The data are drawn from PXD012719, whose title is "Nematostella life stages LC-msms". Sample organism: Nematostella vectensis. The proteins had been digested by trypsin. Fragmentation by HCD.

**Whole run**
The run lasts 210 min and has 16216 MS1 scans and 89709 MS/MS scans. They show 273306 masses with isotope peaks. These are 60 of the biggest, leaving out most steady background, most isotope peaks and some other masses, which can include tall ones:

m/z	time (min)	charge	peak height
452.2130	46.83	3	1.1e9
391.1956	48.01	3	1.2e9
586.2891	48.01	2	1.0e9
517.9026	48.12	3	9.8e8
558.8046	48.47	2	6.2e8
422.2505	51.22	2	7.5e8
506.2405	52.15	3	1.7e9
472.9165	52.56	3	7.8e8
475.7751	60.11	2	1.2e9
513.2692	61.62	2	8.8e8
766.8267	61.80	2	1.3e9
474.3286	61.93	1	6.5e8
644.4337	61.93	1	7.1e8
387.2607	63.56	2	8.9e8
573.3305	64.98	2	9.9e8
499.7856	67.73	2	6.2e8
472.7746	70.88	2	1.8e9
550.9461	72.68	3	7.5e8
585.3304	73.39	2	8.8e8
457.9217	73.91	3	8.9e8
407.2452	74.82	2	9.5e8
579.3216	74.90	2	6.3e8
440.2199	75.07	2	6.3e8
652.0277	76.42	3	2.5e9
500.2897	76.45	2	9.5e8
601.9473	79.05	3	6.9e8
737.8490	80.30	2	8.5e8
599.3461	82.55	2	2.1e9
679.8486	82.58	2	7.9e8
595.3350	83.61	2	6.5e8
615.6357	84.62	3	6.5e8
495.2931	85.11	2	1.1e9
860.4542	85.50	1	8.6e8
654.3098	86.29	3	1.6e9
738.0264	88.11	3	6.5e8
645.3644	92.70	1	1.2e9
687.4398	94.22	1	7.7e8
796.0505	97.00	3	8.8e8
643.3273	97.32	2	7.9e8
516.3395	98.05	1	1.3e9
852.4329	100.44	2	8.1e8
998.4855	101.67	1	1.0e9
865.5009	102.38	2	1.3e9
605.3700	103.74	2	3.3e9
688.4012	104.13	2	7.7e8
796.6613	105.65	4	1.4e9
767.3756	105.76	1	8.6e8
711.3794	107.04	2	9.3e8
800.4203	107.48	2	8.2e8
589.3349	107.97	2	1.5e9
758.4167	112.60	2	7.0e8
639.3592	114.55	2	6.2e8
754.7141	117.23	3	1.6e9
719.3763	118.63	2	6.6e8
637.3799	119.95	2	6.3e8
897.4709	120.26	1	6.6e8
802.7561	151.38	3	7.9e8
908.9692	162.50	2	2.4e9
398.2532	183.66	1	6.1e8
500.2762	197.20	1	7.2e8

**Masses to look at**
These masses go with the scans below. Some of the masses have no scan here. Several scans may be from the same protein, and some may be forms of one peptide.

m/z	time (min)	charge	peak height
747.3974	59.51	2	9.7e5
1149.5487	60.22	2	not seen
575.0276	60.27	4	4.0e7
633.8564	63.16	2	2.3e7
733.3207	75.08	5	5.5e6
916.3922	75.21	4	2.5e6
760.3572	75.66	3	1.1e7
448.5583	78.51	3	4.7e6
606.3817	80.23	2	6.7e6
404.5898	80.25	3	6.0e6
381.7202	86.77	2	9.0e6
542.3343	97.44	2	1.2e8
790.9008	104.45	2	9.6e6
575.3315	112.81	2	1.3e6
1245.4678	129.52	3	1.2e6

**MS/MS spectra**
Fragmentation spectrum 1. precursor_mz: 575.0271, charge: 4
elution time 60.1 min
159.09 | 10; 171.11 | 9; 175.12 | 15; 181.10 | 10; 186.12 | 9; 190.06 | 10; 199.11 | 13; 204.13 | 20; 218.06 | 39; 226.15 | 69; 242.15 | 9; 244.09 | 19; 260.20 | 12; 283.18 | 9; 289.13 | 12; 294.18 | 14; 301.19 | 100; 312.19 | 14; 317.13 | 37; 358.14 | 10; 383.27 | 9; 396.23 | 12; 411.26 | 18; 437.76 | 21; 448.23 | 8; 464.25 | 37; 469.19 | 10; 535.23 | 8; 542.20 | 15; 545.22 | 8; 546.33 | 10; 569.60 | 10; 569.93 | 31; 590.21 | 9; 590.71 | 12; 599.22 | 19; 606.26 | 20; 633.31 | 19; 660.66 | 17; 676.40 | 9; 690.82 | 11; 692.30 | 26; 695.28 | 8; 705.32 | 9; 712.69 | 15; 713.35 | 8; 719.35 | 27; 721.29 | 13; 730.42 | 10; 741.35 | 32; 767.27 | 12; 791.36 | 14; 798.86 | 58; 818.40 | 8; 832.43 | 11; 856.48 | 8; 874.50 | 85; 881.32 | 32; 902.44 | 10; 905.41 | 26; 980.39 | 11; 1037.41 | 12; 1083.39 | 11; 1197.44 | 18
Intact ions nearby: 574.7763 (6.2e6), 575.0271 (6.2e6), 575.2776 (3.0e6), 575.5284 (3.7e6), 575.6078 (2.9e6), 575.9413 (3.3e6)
Candidate peptides: {"C(cam)GVC(cam)GDRYDNPKPTLVYPGK with an M+1 precursor": "99%"}
Source protein: Chitin-binding type-4 domain-containing protein (NEMVEDRAFT_v1g209103, A7SA41)
Assigned peaks: 171.11 = internal PT-CO | 181.10 = internal PT-H2O | 186.12 = y2-H2O | 190.06 = a2 | 199.11 = internal PT | 204.13 = y2 | 218.06 = b2 | 226.15 = internal PK | 283.18 = y3-H2O | 289.13 = a3 | 294.18 = internal PTL-H2O | 301.19 = y3 | 312.19 = internal PTL | 317.13 = b3 | 411.26 = internal PTLV | 437.76 = y8++ | 464.25 = y4 | 542.20 = b9++ | 590.21 = b10-H2O++ | 590.71 = b10-NH3++ | 599.22 = b10++ | 660.66 = y17+++ | 676.40 = y6 | 712.69 = y19+++ | 874.50 = y8 | 1083.39 = b9 | 1197.44 = b10

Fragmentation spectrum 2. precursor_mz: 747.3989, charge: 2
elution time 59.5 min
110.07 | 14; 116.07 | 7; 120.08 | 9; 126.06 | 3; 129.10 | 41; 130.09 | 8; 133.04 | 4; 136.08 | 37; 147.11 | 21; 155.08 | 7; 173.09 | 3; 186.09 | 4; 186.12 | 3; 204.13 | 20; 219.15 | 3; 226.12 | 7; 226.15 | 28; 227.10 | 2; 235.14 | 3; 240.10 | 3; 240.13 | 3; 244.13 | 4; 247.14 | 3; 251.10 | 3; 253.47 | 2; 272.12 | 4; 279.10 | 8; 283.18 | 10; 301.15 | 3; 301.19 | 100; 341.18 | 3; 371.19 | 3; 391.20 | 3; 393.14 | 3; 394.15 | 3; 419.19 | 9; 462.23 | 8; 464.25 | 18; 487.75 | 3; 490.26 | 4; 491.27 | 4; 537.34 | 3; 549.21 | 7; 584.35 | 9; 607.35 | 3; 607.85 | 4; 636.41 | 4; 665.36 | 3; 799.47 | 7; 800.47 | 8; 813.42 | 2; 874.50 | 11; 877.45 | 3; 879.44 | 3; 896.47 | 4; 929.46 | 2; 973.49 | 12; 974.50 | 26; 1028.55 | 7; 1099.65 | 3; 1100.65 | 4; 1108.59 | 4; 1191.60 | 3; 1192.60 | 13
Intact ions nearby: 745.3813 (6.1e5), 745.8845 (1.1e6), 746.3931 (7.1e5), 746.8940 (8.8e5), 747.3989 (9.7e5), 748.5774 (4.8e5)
Candidate peptides: {"YDNPKPTLVYPGK with an M+2 precursor": "99%"}
Source protein: Chitin-binding type-4 domain-containing protein (NEMVEDRAFT_v1g209103, A7SA41)
Assigned peaks: 129.10 = y1-H2O | 130.09 = y1-NH3 | 136.08 = Y immonium | 147.11 = y1 | 155.08 = internal PG | 186.12 = y2-H2O | 204.13 = y2 | 226.15 = internal PK | 251.10 = a2 | 279.10 = b2 | 283.18 = y3-H2O | 301.19 = y3 | 393.14 = b3 | 464.25 = y4 | 537.34 = internal PKPTL | 607.35 = y11++ | 607.85 = y11++ 13C | 636.41 = internal PKPTLV | 874.50 = y8 | 929.46 = b8 | 1028.55 = b9 | 1099.65 = y10 | 1100.65 = y10 13C | 1191.60 = b10 | 1192.60 = b10 13C

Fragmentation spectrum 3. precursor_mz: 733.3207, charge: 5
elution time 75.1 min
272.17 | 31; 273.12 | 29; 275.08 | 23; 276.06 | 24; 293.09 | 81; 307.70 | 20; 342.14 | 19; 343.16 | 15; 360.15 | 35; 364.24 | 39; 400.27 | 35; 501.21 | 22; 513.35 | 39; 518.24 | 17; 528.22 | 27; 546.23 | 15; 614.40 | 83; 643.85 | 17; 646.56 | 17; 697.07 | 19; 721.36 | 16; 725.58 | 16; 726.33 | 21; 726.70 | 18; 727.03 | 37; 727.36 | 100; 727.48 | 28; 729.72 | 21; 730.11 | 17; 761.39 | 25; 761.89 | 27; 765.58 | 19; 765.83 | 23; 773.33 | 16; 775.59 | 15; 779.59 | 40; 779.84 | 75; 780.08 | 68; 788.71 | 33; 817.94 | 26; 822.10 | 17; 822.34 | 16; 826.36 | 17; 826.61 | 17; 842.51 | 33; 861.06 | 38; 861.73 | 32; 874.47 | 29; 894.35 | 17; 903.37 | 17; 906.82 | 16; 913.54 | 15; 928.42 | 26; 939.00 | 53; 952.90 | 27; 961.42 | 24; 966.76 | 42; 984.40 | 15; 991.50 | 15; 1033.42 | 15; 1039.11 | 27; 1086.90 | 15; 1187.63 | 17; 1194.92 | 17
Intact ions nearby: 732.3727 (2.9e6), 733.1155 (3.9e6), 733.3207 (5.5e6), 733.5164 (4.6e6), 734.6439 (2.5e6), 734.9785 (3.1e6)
Candidate peptides: {"TGNSWGC(cam)DSDGC(cam)GMGHGPQEHFVNC(cam)ADITIKPR with an M+2 precursor": "99%"}
Source protein: Chitin-binding type-4 domain-containing protein (NEMVEDRAFT_v1g209103, A7SA41)
Assigned peaks: 272.17 = y2 | 273.12 = b3 | 275.08 = internal GC(cam)G | 307.70 = y5++ | 342.14 = b4-H2O | 360.15 = b4 | 364.24 = y6++ | 400.27 = y3 | 513.35 = y4 | 518.24 = a5 | 528.22 = b5-H2O | 546.23 = b5 | 614.40 = y5 | 643.85 = y11++ | 727.48 = y6 | 788.71 = y21+++ | 842.51 = y7 | 861.06 = y23+++ | 913.54 = y8 | 928.42 = y25+++ | 966.76 = y26+++ | 991.50 = y17++ | 1039.11 = y28+++

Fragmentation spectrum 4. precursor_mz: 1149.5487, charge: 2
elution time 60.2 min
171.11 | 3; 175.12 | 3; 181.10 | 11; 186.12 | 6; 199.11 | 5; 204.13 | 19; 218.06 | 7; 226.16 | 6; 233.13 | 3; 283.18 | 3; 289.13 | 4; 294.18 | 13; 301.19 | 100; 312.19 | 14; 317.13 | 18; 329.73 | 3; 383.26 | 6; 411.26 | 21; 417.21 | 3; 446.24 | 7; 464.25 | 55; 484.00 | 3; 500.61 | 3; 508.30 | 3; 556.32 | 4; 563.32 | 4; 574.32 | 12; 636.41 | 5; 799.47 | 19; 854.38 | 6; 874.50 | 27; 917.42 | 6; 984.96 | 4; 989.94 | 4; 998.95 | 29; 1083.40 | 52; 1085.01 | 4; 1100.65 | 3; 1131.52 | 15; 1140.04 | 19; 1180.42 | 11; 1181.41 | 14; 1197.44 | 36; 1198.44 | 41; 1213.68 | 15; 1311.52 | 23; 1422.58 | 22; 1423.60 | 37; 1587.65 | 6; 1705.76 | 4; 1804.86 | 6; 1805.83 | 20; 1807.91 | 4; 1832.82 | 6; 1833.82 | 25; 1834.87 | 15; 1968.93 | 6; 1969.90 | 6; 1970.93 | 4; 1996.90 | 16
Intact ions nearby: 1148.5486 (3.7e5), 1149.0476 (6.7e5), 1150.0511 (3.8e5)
Candidate peptides: {"C(cam)GVC(cam)GDRYDNPKPTLVYPGK with an M+2 precursor": "85%"}
Source protein: Chitin-binding type-4 domain-containing protein (NEMVEDRAFT_v1g209103, A7SA41)
Assigned peaks: 171.11 = internal PT-CO | 181.10 = internal PT-H2O | 186.12 = y2-H2O | 199.11 = internal PT | 204.13 = y2 | 218.06 = b2 | 226.16 = internal PK | 289.13 = a3 | 294.18 = internal PTL-H2O | 301.19 = y3 | 312.19 = internal PTL | 317.13 = b3 | 411.26 = internal PTLV | 417.21 = internal VYPG | 446.24 = y4-H2O | 464.25 = y4 | 563.32 = y5 | 574.32 = internal PTLVY | 636.41 = internal PKPTLV | 874.50 = y8 | 989.94 = b17-NH3++ | 1083.40 = b9 | 1140.04 = prec-NH3++ | 1180.42 = b10-NH3 | 1181.41 = b10-NH3 13C | 1197.44 = b10 | 1198.44 = b10 13C | 1213.68 = y11 | 1422.58 = b12 | 1832.82 = b16 | 1833.82 = b16 13C

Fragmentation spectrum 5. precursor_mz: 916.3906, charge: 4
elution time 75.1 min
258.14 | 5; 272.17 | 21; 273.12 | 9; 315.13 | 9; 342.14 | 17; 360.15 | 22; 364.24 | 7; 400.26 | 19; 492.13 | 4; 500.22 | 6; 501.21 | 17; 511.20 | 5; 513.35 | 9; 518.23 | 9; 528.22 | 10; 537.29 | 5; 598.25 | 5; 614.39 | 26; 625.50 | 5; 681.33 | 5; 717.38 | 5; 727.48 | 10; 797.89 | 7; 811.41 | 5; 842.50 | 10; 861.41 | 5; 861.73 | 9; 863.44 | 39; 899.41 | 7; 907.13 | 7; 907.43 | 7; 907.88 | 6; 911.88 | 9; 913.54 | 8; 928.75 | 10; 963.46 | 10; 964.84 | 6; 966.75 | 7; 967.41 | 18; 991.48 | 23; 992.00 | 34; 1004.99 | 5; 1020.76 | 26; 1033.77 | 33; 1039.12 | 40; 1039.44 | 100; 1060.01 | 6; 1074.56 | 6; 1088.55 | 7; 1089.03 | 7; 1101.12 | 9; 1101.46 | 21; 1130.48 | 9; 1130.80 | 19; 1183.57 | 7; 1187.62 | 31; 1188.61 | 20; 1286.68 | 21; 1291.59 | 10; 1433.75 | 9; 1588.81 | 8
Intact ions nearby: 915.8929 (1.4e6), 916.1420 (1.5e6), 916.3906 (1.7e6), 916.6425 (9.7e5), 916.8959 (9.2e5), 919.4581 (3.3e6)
Candidate peptides: {"TGNSWGC(cam)DSDGC(cam)GMGHGPQ(deam)EHFVNC(cam)ADITIKPR with an M+1 precursor": "65%", "TGNSWGC(cam)DSDGC(cam)GMGHGPQEHFVNC(cam)ADITIKPR with an M+2 precursor": "25%"}
Source protein: Chitin-binding type-4 domain-containing protein (NEMVEDRAFT_v1g209103, A7SA41)
Assigned peaks (best match): 272.17 = y2 | 273.12 = b3 | 342.14 = b4-H2O | 360.15 = b4 | 364.24 = y6++ | 400.26 = y3 | 513.35 = y4 | 528.22 = b5-H2O | 537.29 = y9++ | 614.39 = y5 | 717.38 = y12++ | 727.48 = y6 | 842.50 = y7 | 861.41 = y23+++ | 861.73 = y23+++ 13C | 911.88 = prec-NH3++++ | 913.54 = y8 | 928.75 = y25+++ | 963.46 = y16++ | 992.00 = y17++ | 1039.44 = y28+++ | 1089.03 = y19++ | 1101.46 = y29+++ | 1130.48 = y30+++ | 1130.80 = b31+++ | 1187.62 = y10 | 1286.68 = y11 | 1291.59 = y23++ | 1433.75 = y12

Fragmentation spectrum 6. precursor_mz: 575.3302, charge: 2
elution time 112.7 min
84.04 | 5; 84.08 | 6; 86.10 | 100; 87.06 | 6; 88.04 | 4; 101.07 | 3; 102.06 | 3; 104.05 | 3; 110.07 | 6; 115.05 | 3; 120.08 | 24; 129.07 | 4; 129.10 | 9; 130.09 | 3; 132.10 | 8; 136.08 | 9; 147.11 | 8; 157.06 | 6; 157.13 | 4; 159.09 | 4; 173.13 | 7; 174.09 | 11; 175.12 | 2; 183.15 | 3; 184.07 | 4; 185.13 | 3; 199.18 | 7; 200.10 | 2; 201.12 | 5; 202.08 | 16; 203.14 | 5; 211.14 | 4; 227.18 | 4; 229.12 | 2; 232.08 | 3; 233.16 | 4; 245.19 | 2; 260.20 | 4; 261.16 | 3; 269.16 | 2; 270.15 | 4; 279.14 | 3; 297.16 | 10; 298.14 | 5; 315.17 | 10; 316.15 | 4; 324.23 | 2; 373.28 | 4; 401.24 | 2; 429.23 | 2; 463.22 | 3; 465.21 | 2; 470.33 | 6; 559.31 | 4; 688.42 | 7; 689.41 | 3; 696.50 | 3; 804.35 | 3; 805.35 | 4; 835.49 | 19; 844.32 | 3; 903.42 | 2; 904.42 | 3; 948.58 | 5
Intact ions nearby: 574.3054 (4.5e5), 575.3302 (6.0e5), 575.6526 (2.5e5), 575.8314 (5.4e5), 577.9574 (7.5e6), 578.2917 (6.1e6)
Candidate peptides: {"NSIFLSDLLK": "99%"}
Source protein: Acetoacetyl-CoA synthetase (NEMVEDRAFT_v1g170196, A7SG02)
Assigned peaks: 84.08 = K-NH3 immonium | 86.10 = L/I immonium | 87.06 = a1 | 88.04 = D immonium | 120.08 = F immonium | 129.10 = y1-H2O | 130.09 = y1-NH3 | 147.11 = y1 | 173.13 = internal SI-CO | 174.09 = a2 | 184.07 = b2-H2O | 199.18 = internal LL-CO | 201.12 = internal SI | 202.08 = b2 | 227.18 = internal LL | 229.12 = internal DL | 233.16 = internal IF-CO | 260.20 = y2 | 261.16 = internal IF | 297.16 = b3-H2O | 298.14 = b3-NH3 | 315.17 = b3 | 316.15 = internal LSD | 373.28 = y3 | 429.23 = internal LSDL | 463.22 = internal FLSD | 688.42 = y6 | 835.49 = y7 | 948.58 = y8

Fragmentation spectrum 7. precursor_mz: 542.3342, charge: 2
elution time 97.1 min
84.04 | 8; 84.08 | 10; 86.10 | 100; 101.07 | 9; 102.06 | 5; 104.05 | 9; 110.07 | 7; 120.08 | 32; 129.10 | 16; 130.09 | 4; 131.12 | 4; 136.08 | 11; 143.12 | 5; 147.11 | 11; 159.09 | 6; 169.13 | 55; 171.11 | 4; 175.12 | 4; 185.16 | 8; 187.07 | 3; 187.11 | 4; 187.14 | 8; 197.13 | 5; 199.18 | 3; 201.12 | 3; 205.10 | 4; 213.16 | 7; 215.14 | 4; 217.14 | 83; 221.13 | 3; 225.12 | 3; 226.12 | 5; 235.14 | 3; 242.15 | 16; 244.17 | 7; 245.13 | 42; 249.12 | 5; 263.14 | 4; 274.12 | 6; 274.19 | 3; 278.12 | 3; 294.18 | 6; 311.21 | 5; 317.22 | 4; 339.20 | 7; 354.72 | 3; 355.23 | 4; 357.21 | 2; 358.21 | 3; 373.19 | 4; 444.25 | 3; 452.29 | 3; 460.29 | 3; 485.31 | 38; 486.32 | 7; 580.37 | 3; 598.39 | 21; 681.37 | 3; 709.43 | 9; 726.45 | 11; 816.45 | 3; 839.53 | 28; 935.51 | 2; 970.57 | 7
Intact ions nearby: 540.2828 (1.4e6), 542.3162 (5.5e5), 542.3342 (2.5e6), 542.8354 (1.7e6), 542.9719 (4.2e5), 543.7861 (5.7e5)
Candidate peptides: {"IMLQLPAGLK": "99%"}
Source protein: Chitin-binding type-4 domain-containing protein (NEMVEDRAFT_v1g209103, A7SA41)
Assigned peaks: 84.04 = Q-NH3 immonium | 84.08 = K-NH3 immonium | 86.10 = L/I immonium | 101.07 = Q immonium | 104.05 = M immonium | 129.10 = y1-H2O | 130.09 = y1-NH3 | 143.12 = internal GL-CO | 147.11 = y1 | 171.11 = internal GL | 217.14 = a2 | 226.12 = internal PAG | 242.15 = internal LQ | 245.13 = b2 | 317.22 = y3 | 339.20 = internal QLP | 355.23 = internal LQL | 358.21 = b3 | 373.19 = internal MLQ | 452.29 = internal LQLP | 485.31 = y5 | 598.39 = y6 | 709.43 = y7-NH3 | 726.45 = y7 | 839.53 = y8 | 970.57 = y9

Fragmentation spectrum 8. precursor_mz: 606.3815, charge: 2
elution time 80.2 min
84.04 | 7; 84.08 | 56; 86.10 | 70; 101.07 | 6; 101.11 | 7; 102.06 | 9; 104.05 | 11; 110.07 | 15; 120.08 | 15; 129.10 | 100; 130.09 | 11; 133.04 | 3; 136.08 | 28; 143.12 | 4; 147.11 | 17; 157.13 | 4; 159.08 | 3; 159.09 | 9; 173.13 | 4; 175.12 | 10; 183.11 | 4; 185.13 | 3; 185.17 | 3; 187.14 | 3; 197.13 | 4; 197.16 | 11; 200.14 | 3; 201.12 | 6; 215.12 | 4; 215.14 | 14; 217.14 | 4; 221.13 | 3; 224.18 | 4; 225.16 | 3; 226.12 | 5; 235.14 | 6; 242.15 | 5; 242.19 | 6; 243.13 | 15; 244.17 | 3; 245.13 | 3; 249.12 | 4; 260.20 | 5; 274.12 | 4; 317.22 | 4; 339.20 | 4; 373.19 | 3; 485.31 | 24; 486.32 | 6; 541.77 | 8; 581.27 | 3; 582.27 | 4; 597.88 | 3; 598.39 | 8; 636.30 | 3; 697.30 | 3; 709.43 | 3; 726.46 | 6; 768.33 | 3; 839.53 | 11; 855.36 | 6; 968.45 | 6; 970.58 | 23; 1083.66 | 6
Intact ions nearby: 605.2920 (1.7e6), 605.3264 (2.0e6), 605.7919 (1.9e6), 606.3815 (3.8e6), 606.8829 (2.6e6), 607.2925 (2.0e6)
Compared with scan 7, this peptide measures about 128.09 Da heavier. Recurring here: scan 7's y1, y3, y5, y6, y7, y8 and y9.
Candidate peptides: {"KIMLQLPAGLK": "99%"}
Source protein: Chitin-binding type-4 domain-containing protein (NEMVEDRAFT_v1g209103, A7SA41)
Assigned peaks: 84.04 = Q-NH3 immonium | 84.08 = K-NH3 immonium | 86.10 = L/I immonium | 101.07 = Q immonium | 101.11 = a1 | 104.05 = M immonium | 129.10 = y1-H2O | 130.09 = y1-NH3 | 147.11 = y1 | 224.18 = b2-H2O | 225.16 = b2-NH3 | 226.12 = internal PAG | 242.15 = internal AGL | 242.19 = b2 | 260.20 = y2 | 317.22 = y3 | 339.20 = internal QLP | 485.31 = y5 | 598.39 = y6 | 726.46 = y7 | 839.53 = y8 | 970.58 = y9 | 1083.66 = y10

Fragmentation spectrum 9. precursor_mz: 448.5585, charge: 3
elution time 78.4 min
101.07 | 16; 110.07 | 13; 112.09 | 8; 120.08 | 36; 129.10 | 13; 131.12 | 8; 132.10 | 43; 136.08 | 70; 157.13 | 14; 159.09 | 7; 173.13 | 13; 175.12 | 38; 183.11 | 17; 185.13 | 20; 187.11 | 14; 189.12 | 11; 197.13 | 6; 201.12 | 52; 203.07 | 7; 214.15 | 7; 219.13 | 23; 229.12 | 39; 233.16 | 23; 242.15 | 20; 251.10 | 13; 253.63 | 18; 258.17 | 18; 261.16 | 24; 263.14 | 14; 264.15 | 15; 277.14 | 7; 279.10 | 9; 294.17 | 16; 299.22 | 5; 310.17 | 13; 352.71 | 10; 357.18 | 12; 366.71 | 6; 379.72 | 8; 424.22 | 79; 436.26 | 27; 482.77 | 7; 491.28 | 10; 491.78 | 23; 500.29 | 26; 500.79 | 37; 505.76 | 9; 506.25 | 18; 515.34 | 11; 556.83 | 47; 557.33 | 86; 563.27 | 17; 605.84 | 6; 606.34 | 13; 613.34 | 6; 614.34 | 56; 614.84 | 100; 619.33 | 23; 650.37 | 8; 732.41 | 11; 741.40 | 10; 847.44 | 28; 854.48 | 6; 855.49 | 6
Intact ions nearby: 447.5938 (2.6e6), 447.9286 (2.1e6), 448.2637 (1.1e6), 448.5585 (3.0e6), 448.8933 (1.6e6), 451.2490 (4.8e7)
Candidate peptides: unidentified

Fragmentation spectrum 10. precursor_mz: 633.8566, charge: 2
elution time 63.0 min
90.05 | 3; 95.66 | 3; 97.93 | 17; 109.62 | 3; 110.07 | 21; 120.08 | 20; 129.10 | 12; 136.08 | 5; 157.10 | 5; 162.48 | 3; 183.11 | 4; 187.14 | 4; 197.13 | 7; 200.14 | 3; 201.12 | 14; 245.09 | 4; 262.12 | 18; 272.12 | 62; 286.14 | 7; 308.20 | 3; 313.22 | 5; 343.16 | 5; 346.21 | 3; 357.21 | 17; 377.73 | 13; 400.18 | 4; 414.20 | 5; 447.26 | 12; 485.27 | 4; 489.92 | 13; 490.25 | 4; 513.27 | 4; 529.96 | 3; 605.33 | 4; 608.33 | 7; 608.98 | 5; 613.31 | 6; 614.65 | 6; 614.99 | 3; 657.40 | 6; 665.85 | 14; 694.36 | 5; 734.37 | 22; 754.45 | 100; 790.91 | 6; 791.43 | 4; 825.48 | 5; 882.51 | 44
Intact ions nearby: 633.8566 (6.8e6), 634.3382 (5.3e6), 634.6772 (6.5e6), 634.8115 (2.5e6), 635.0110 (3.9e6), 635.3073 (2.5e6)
Candidate peptides: {"VGDIGAPPITQAK": "99%"}
Source protein: Chitin-binding type-4 domain-containing protein (NEMVEDRAFT_v1g209103, A7SA41)
Assigned peaks: 129.10 = a2 | 157.10 = b2 | 200.14 = y2-H2O | 201.12 = y2-NH3 | 272.12 = b3 | 286.14 = internal GDI | 308.20 = internal PPI | 343.16 = internal GDIG | 346.21 = y3 | 377.73 = y7++ | 447.26 = y4 | 513.27 = b6 | 657.40 = y6 | 754.45 = y7 | 825.48 = y8 | 882.51 = y9

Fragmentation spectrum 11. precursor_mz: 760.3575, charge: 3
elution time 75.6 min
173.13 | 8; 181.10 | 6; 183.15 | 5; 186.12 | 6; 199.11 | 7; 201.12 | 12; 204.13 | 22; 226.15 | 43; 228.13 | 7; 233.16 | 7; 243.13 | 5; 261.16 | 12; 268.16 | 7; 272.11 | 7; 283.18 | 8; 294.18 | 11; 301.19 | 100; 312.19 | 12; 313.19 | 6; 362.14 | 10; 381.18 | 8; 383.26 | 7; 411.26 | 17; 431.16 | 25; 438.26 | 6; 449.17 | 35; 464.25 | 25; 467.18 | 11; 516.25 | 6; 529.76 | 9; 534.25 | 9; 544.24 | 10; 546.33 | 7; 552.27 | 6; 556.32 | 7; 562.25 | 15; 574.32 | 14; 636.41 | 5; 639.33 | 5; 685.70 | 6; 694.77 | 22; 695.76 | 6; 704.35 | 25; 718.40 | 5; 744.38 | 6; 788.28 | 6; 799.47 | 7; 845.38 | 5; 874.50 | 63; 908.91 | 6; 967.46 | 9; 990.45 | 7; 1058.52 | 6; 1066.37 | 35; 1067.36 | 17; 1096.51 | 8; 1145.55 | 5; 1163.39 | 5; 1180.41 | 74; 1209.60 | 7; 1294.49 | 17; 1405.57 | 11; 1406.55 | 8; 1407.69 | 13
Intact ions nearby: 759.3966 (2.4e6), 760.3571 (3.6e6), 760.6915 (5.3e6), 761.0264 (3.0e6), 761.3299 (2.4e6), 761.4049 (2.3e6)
Candidate peptides: {"C(pyrocam)GVC(cam)GDRYDNPKPTLVYPGK": "35%"}
Source protein: Chitin-binding type-4 domain-containing protein (NEMVEDRAFT_v1g209103, A7SA41), if the peptide is right
Assigned peaks: 181.10 = internal PT-H2O | 186.12 = y2-H2O | 199.11 = internal PT | 204.13 = y2 | 226.15 = internal PK | 272.11 = a3 | 283.18 = y3-H2O | 294.18 = internal PTL-H2O | 301.19 = y3 | 312.19 = internal PTL | 411.26 = internal PTLV | 464.25 = y4 | 574.32 = internal PTLVY | 636.41 = internal PKPTLV | 694.77 = b12-NH3++ | 788.28 = b7 | 874.50 = y8 | 1066.37 = b9 | 1163.39 = b10-NH3 | 1180.41 = b10 | 1405.57 = b12

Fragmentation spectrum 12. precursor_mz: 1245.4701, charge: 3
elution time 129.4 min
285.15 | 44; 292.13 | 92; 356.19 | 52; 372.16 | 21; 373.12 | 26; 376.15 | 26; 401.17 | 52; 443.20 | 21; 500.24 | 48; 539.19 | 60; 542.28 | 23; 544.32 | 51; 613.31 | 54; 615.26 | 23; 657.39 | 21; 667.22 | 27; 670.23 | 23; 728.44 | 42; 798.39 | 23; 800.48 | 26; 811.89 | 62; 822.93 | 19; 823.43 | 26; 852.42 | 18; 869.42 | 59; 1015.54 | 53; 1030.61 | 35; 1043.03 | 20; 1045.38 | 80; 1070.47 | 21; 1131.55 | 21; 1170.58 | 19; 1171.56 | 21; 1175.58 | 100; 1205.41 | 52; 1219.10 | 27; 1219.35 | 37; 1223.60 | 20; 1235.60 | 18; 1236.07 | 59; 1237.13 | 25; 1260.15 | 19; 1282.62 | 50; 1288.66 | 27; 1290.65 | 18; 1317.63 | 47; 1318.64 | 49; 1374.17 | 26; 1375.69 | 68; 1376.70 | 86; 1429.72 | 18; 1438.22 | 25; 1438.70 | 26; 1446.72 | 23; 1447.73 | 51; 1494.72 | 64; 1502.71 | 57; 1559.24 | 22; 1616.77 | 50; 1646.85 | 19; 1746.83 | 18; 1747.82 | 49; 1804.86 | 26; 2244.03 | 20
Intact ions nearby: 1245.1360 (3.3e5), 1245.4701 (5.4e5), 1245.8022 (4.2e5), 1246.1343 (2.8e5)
Candidate peptides: {"AVNAWAGQANMDDWC(cam)NSNC(cam)AAGYC(cam)PDYMC(cam)SC(cam)L with an M+2 precursor": "85%"}
Source protein: Chitin-binding type-4 domain-containing protein (NEMVEDRAFT_v1g209103, A7SA41)
Assigned peaks: 285.15 = b3 | 292.13 = y2 | 356.19 = b4 | 373.12 = internal C(cam)PD | 376.15 = internal PDY | 443.20 = internal NAWA | 539.19 = y4 | 542.28 = b5 | 613.31 = b6 | 667.22 = internal PDYMC(cam) | 670.23 = y5 | 798.39 = b8 | 869.42 = b9 | 1045.38 = y8 | 1205.41 = y9

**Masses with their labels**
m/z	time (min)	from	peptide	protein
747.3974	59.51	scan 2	YDNPKPTLVYPGK with an M+2 precursor	Chitin-binding type-4 domain-containing protein (A7SA41)
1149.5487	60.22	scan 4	C(cam)GVC(cam)GDRYDNPKPTLVYPGK with an M+2 precursor	Chitin-binding type-4 domain-containing protein (A7SA41)
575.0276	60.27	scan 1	C(cam)GVC(cam)GDRYDNPKPTLVYPGK with an M+1 precursor	Chitin-binding type-4 domain-containing protein (A7SA41)
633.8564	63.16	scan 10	VGDIGAPPITQAK	Chitin-binding type-4 domain-containing protein (A7SA41)
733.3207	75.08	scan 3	TGNSWGC(cam)DSDGC(cam)GMGHGPQEHFVNC(cam)ADITIKPR with an M+2 precursor	Chitin-binding type-4 domain-containing protein (A7SA41)
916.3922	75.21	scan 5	TGNSWGC(cam)DSDGC(cam)GMGHGPQ(deam)EHFVNC(cam)ADITIKPR with an M+1 precursor (uncertain)	Chitin-binding type-4 domain-containing protein (A7SA41)
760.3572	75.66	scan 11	C(pyrocam)GVC(cam)GDRYDNPKPTLVYPGK (only a guess)	Chitin-binding type-4 domain-containing protein (A7SA41), if the peptide is right
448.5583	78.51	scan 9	no label	-
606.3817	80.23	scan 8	KIMLQLPAGLK	Chitin-binding type-4 domain-containing protein (A7SA41)
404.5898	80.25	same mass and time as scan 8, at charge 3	KIMLQLPAGLK	Chitin-binding type-4 domain-containing protein (A7SA41)
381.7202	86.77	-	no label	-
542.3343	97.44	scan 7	IMLQLPAGLK	Chitin-binding type-4 domain-containing protein (A7SA41)
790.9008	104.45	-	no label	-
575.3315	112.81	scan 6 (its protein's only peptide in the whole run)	NSIFLSDLLK	Acetoacetyl-CoA synthetase (A7SG02) (rests on one peptide)
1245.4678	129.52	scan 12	AVNAWAGQANMDDWC(cam)NSNC(cam)AAGYC(cam)PDYMC(cam)SC(cam)L with an M+2 precursor	Chitin-binding type-4 domain-containing protein (A7SA41)

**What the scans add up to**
- Scans 1, 2, 3, 4, 5, 7, 8, 10 and 12: 7 peptides of Chitin-binding type-4 domain-containing protein (NEMVEDRAFT_v1g209103, A7SA41). These scans cover residues 74-93, 127-139, 163-173, 185-217 and 267-298 of its 298 residues. Scan 11 may belong here too.